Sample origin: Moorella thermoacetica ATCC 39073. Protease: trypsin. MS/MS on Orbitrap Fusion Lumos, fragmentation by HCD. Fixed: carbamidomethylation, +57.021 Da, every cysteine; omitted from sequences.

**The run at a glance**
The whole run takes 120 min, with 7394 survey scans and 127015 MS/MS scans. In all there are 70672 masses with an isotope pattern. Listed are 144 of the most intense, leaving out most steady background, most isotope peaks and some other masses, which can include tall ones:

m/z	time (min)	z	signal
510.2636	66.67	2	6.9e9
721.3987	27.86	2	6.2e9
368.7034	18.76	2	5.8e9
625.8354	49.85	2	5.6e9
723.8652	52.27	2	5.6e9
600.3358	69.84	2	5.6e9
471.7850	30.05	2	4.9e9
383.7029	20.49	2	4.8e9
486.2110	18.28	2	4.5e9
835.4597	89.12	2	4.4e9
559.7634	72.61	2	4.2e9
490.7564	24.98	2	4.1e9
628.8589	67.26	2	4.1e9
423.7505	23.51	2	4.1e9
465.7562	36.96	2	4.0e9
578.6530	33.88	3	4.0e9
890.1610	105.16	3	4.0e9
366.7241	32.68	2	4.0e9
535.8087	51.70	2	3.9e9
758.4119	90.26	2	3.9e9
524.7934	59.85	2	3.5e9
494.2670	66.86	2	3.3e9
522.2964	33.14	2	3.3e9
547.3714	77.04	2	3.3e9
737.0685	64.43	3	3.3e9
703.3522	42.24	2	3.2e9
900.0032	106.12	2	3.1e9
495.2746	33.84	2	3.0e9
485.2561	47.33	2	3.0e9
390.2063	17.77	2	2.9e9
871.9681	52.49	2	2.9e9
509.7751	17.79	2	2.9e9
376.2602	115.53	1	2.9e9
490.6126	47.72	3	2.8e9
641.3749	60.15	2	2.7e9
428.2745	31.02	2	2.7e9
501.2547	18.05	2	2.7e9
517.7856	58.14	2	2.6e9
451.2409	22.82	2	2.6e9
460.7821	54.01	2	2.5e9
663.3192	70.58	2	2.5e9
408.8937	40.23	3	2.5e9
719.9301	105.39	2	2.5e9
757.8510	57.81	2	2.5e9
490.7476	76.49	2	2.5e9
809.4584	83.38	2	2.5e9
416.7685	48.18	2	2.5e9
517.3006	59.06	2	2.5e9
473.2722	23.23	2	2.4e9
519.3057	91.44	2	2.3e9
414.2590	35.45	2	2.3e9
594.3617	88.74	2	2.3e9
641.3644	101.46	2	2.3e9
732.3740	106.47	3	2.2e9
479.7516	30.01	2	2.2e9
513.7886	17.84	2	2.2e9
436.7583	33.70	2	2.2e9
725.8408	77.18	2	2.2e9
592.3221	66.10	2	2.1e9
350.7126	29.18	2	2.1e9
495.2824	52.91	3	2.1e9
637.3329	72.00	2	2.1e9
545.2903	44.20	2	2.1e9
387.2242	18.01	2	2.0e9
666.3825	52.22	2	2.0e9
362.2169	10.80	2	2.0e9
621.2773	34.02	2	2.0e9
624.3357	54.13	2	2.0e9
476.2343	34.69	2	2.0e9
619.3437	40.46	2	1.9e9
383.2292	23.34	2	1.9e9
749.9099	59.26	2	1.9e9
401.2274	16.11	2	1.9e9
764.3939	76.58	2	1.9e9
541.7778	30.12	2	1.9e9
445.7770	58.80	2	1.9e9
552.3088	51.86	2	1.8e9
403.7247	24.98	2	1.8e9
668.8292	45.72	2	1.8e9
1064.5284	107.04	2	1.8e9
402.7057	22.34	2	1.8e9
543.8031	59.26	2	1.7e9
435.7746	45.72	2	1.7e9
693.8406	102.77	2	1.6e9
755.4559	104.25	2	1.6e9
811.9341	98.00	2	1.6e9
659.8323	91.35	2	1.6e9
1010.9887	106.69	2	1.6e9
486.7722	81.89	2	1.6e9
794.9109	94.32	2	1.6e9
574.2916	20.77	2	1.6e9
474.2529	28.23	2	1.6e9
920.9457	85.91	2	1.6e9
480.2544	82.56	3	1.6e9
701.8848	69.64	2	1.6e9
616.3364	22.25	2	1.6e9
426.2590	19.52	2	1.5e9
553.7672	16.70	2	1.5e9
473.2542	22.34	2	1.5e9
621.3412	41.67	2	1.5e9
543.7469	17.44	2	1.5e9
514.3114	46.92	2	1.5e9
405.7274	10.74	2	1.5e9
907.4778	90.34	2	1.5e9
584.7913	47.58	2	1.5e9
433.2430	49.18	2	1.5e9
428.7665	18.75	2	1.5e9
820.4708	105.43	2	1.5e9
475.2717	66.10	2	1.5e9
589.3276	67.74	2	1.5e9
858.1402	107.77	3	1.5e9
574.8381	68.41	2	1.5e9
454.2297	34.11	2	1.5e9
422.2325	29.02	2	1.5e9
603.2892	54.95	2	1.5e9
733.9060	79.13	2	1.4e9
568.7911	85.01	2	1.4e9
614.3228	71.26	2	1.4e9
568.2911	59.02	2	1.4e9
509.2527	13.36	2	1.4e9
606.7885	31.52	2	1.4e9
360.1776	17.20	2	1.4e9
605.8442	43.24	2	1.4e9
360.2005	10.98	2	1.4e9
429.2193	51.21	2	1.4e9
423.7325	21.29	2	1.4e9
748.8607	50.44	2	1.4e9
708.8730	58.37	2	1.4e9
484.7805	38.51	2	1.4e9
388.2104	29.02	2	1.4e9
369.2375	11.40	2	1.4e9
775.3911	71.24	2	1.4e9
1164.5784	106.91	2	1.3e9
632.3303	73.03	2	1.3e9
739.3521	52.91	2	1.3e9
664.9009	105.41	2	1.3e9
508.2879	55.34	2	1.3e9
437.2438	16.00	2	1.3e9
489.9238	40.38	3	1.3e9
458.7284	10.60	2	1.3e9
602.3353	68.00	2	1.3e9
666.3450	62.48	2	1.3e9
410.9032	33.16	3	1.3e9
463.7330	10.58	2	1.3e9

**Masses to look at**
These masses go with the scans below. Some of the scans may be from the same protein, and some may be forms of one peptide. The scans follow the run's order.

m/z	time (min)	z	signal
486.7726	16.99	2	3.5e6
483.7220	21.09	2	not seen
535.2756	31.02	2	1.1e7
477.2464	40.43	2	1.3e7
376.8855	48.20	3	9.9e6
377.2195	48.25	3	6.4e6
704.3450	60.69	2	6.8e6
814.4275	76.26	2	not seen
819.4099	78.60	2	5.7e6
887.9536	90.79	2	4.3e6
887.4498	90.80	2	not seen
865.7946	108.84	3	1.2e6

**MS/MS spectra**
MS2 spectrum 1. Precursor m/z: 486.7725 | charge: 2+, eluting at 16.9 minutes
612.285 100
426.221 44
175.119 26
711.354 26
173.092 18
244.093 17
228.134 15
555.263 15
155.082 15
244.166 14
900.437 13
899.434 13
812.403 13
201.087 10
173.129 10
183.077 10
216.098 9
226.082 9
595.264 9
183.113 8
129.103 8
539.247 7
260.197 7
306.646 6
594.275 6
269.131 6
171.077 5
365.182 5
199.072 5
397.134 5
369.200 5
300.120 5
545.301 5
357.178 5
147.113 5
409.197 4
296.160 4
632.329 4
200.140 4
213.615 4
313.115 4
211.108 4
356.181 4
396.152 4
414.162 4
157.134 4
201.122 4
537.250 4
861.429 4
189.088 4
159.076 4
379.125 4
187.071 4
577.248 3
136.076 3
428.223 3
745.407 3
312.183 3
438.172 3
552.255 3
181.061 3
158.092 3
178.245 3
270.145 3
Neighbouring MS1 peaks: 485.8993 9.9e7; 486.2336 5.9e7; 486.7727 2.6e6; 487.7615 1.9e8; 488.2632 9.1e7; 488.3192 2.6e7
Interpreted peaks:
  147.113 y1 +K
  545.301 y5
  632.329 y6 +S
  745.407 y7 +I
  228.134 b2 +QV
  129.103 y1-H2O
  201.122 y2-NH3
  211.108 b2-NH3
  200.140 a2
Interpretation: QVISPETAK
Probability correct: 75%
Likely interfering peptide: EALNESTVGEGGHR (3+), giving y1 175.119, b2 201.087, y3 369.200, y4 426.221, y5 555.263, y6 612.285, y7 711.354, y8 812.403, y9 899.434

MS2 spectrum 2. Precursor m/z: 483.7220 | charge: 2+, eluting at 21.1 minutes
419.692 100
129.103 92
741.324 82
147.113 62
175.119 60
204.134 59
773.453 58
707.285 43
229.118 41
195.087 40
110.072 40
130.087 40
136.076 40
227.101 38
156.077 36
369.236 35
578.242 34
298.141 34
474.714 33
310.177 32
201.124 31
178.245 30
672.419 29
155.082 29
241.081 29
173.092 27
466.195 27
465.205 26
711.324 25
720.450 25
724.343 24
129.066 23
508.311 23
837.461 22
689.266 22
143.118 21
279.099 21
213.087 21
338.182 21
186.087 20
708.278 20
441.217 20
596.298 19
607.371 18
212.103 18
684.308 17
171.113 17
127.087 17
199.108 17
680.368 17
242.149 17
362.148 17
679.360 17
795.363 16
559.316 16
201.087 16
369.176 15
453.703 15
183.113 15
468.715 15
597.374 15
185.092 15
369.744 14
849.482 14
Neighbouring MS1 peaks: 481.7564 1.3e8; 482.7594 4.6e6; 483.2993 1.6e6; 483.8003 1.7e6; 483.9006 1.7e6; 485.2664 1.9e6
Interpreted peaks:
  147.113 y1 +K
  204.134 y2 +G
  684.308 y6
  741.324 y7 +G
  419.692 y8++ +P
  129.066 b2 +AG
  129.103 y1-H2O
  130.087 y1-NH3
  474.714 precursor-H2O++
  212.103 int GPG
  136.076 immonium Y
Interpretation: AGPGGYMEGK
Probability correct: 99%

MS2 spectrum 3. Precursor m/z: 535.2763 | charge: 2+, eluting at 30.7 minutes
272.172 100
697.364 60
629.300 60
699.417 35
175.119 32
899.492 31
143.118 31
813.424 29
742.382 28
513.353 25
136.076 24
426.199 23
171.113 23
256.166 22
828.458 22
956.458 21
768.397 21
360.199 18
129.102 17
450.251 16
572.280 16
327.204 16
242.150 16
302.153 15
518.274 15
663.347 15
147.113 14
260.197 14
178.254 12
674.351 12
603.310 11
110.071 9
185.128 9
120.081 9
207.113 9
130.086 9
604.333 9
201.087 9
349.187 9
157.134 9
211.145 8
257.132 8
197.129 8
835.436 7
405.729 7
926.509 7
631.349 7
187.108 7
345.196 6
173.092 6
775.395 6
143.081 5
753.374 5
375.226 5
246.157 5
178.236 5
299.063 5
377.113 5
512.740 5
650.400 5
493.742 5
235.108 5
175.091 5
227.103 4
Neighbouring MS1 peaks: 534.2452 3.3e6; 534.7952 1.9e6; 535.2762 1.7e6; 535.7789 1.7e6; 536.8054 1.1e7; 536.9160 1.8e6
Interpreted peaks:
  175.119 y1 +R
  272.172 y2 +P
  697.364 y6
  349.187 y6++
  768.397 y7 +A
  956.458 y9 +GM
  171.113 b2 +IG
  302.153 b3 +M
  143.118 a2
  426.199 int PVND
Interpretation: IGMAPVNDPR
Probability correct: 99%

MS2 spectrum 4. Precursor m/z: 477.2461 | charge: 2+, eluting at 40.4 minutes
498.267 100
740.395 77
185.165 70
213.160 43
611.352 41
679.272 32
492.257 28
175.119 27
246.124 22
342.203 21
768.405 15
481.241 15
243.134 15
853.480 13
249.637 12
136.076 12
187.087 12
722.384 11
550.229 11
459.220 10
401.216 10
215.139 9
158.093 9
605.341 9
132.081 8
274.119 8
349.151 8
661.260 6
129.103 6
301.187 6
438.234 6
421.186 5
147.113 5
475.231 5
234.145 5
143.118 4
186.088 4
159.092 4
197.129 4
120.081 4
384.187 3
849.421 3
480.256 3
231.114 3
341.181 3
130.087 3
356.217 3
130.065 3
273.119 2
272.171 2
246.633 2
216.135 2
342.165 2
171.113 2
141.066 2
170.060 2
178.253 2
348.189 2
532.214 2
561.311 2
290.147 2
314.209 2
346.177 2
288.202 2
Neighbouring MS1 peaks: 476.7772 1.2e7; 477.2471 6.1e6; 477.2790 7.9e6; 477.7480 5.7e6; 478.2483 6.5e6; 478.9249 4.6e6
Interpreted peaks:
  175.119 y1 +R
  492.257 y4 +PGY
  246.633 y4++
  605.341 y5 +I
  768.405 y6 +Y
  186.088 b2 +NA
  349.151 b3 +Y
  475.231 y4-NH3
  158.093 a2
  136.076 immonium Y
Interpretation: NAYIPGYR
Probability correct: 98%
Likely interfering peptide: VLELPPER (2+), giving b2 213.160, b3 342.203, y3 401.216, y4 498.267, y5 611.352, y6 740.395, y7 853.480

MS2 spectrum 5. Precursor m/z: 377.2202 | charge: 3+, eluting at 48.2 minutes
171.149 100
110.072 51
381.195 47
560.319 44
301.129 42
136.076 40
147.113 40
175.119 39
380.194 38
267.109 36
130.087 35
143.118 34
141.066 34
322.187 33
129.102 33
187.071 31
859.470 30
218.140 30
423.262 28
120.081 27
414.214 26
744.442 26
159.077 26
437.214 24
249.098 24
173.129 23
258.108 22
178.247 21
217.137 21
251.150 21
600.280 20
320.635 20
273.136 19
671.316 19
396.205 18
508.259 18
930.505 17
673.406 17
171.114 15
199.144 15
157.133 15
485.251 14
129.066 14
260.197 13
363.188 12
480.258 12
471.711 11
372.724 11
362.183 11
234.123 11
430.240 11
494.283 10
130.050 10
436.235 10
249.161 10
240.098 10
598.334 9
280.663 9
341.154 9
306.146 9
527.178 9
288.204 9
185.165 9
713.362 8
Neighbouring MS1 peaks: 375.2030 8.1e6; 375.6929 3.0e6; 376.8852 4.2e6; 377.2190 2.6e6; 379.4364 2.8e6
Interpreted peaks:
  147.113 y1 +K
  260.197 y2 +L
  423.262 y3 +Y
  560.319 y4 +H
  280.663 y4++
  673.406 y5 +L
  744.442 y6 +A
  372.724 y6++
  859.470 y7 +D
  430.240 y7++
  930.505 y8 +A
  199.144 b2 +VV
  129.102 y1-H2O
  130.087 y1-NH3
  171.149 a2
  258.108 int ADA
  322.187 int ALH
  414.214 int LHY
  437.214 int DALH
  485.251 int ALHY
  110.072 immonium H
  136.076 immonium Y
Interpretation: VVADALHYLK with an M+1 precursor
Probability correct: 99%

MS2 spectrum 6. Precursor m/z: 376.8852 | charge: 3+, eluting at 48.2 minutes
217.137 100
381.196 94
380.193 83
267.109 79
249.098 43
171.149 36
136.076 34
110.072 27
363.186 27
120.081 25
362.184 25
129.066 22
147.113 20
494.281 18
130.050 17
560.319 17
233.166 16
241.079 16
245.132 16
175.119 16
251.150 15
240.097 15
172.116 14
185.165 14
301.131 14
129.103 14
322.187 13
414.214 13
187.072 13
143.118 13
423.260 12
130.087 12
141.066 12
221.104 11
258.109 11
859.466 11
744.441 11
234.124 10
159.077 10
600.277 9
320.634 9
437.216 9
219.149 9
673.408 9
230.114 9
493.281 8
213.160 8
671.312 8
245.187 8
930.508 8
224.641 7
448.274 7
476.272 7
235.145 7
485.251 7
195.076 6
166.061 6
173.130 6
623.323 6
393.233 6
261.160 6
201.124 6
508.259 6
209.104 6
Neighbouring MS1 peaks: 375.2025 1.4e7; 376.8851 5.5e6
Interpreted peaks:
  147.113 y1 +K
  423.260 y3 +YL
  560.319 y4 +H
  673.408 y5 +L
  744.441 y6 +A
  859.466 y7 +D
  930.508 y8 +A
  129.103 y1-H2O
  130.087 y1-NH3
  171.149 a2
  110.072 immonium H
  136.076 immonium Y
Interpretation: VVADALHYLK
Probability correct: 99%

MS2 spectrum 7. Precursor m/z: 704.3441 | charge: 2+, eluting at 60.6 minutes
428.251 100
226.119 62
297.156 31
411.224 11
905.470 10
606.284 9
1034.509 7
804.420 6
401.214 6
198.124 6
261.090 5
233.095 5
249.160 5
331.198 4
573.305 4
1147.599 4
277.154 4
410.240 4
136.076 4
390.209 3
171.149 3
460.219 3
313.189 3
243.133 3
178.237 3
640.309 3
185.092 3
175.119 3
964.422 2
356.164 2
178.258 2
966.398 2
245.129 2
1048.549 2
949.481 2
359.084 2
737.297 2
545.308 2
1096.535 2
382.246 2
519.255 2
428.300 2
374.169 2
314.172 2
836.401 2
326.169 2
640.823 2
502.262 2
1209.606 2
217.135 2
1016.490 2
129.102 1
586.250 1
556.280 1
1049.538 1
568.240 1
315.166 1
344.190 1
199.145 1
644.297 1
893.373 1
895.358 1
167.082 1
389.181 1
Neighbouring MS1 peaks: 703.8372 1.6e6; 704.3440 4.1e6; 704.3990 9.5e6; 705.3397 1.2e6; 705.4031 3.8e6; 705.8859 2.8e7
Interpreted peaks:
  175.119 y1 +R
  390.209 y4 +GTG
  519.255 y5 +E
  606.284 y6 +S
  804.420 y8 +VV
  905.470 y9 +T
  1034.509 y10 +E
  1147.599 y11 +L
  261.090 b2 +EM
  374.169 b3 +L
  1016.490 y10-H2O
  356.164 b3-H2O
  586.250 b5-H2O
  233.095 a2
Interpretation: EMLETVVSEGTGR
Probability correct: 99%

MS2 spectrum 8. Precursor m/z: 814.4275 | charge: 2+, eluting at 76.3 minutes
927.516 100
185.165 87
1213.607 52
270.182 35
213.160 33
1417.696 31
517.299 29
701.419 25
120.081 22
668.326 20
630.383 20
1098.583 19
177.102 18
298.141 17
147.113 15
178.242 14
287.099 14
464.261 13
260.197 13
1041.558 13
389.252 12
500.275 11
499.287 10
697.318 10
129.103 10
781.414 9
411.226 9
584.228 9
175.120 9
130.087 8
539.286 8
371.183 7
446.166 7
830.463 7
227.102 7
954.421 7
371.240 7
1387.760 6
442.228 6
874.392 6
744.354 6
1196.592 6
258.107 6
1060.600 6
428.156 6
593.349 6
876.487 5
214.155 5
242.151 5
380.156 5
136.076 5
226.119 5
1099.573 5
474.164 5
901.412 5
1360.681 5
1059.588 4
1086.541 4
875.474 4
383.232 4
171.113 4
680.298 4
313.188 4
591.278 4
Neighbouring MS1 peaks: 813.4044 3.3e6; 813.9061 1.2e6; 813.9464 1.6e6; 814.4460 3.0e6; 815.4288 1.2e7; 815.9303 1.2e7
Interpreted peaks: -
Interpretation: unknown

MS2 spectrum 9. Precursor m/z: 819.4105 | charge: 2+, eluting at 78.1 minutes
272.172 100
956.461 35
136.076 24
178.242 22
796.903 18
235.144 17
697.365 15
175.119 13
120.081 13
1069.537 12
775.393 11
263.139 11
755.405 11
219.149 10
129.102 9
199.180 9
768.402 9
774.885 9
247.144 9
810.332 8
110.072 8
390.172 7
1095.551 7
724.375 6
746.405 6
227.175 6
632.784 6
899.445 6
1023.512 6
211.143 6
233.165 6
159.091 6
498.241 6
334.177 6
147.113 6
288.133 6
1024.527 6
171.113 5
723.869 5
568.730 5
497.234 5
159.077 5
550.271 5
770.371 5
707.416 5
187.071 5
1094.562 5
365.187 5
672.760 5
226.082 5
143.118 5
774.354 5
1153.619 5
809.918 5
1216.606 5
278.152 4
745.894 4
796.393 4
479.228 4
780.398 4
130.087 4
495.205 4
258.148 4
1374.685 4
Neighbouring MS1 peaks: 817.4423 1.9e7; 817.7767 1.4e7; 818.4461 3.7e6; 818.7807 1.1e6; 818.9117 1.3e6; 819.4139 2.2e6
Interpreted peaks:
  175.119 y1 +R
  272.172 y2 +P
  697.365 y6
  768.402 y7 +A
  899.445 y8 +M
  956.461 y9 +G
  1069.537 y10 +I
  1216.606 y11 +F
  1374.685 y13 +AS
  263.139 b2 +YV
  334.177 b3 +A
  550.271 b5-H2O
  235.144 a2
  143.118 int VA-CO
  159.077 int AS
  171.113 int VA
  120.081 immonium F
  136.076 immonium Y
Interpretation: YVASFIGMAPVNDPR with an M+1 precursor
Probability correct: 99%

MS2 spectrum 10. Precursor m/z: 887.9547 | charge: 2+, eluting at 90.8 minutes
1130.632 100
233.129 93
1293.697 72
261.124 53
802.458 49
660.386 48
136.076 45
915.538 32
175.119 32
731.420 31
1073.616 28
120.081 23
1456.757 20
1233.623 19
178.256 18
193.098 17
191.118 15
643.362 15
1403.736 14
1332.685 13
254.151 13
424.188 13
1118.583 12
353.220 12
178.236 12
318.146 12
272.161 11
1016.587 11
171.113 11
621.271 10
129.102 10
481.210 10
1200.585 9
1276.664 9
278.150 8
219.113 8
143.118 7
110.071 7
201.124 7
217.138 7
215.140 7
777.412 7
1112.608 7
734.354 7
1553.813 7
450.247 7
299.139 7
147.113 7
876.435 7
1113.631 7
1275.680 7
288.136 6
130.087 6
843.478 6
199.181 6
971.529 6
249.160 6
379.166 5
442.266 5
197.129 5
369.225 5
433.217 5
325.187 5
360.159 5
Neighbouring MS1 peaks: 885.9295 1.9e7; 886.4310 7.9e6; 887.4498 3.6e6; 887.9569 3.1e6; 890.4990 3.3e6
Interpreted peaks:
  175.119 y1 +R
  450.247 y3 +FQ
  660.386 y5 +PI
  731.420 y6 +A
  802.458 y7 +A
  915.538 y8 +L
  1016.587 y9 +T
  1073.616 y10 +G
  1130.632 y11 +G
  1293.697 y12 +Y
  1456.757 y13 +Y
  1553.813 y14 +P
  777.412 y14++
  318.146 b3 +GYP
  481.210 b4 +Y
  433.217 y3-NH3
  643.362 y5-NH3
  1275.680 y12-H2O
  1276.664 y12-NH3
  193.098 a2
  197.129 int TL-H2O
  215.140 int TL
  233.129 int YP-CO
  254.151 int GTL-H2O
  261.124 int YP
  272.161 int GTL
  353.220 int LAAP
  424.188 int YPY
  120.081 immonium F
  136.076 immonium Y
Interpretation: GYPYYGGTLAAPIFQR with an M+1 precursor
Probability correct: 99%

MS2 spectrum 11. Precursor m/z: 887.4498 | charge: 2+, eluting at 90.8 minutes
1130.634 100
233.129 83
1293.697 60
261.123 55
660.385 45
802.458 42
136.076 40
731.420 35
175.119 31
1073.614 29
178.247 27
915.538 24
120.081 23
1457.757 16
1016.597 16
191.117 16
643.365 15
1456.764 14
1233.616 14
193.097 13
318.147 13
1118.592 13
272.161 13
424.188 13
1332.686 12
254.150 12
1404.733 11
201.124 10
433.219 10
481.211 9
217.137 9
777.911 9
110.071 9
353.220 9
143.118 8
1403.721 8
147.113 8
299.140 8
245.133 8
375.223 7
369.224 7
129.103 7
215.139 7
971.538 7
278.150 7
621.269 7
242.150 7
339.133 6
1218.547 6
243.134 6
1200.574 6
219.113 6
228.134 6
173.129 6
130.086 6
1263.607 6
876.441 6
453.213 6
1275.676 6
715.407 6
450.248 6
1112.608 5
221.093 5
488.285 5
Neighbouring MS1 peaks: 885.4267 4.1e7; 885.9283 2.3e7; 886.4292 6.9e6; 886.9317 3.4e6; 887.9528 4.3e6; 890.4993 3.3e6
Interpreted peaks:
  175.119 y1 +R
  450.248 y3 +FQ
  660.385 y5 +PI
  731.420 y6 +A
  802.458 y7 +A
  915.538 y8 +L
  1016.597 y9 +T
  1073.614 y10 +G
  1130.634 y11 +G
  1293.697 y12 +Y
  1456.764 y13 +Y
  221.093 b2 +GY
  318.147 b3 +P
  481.211 b4 +Y
  433.219 y3-NH3
  643.365 y5-NH3
  1275.676 y12-H2O
  193.097 a2
  453.213 a4
  215.139 int TL
  233.129 int YP-CO
  254.150 int GTL-H2O
  261.123 int YP
  272.161 int GTL
  353.220 int LAAP
  424.188 int YPY
  120.081 immonium F
  136.076 immonium Y
  1457.757 y13 isotope
Interpretation: GYPYYGGTLAAPIFQR
Probability correct: 99%

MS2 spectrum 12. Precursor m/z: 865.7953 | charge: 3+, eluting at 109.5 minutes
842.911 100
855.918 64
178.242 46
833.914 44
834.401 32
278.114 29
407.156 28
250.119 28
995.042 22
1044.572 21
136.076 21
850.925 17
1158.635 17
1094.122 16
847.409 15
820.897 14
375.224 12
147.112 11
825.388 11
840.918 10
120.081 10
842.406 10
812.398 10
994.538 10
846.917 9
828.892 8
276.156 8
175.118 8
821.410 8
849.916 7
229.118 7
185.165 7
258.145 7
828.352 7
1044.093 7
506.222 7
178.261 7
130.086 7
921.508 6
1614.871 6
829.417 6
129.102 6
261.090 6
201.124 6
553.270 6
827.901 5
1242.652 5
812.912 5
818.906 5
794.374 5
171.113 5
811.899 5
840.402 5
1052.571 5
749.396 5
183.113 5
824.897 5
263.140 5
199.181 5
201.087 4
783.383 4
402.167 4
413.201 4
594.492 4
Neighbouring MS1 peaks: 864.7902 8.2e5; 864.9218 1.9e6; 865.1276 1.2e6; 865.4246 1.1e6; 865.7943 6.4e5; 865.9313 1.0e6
Interpreted peaks: -
Interpretation: unidentified

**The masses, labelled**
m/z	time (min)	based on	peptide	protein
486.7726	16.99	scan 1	QVISPETAK (uncertain)	Stage V sporulation protein D (Q2RK85), if the peptide is right
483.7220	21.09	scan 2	AGPGGYMEGK	Stage V sporulation protein D (Q2RK85)
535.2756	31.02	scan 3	IGMAPVNDPR	Stage V sporulation protein D (Q2RK85)
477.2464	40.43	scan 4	NAYIPGYR	Stage V sporulation protein D (Q2RK85)
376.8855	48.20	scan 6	VVADALHYLK	Stage V sporulation protein D (Q2RK85)
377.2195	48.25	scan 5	VVADALHYLK with an M+1 precursor	Stage V sporulation protein D (Q2RK85)
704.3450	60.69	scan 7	EMLETVVSEGTGR	Stage V sporulation protein D (Q2RK85)
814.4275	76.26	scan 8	not assigned	-
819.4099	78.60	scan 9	YVASFIGMAPVNDPR with an M+1 precursor	Stage V sporulation protein D (Q2RK85)
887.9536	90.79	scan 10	GYPYYGGTLAAPIFQR with an M+1 precursor	Stage V sporulation protein D (Q2RK85)
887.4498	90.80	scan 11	GYPYYGGTLAAPIFQR	Stage V sporulation protein D (Q2RK85)
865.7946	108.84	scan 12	not assigned	-

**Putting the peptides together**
- Scans 2, 3, 4, 5, 6, 7, 9, 10 and 11: 7 peptides of Stage V sporulation protein D (Moth_0837, Q2RK85). These scans cover residues 476-496, 507-531 and 543-568 of its 711 residues. Scan 1 may belong here too.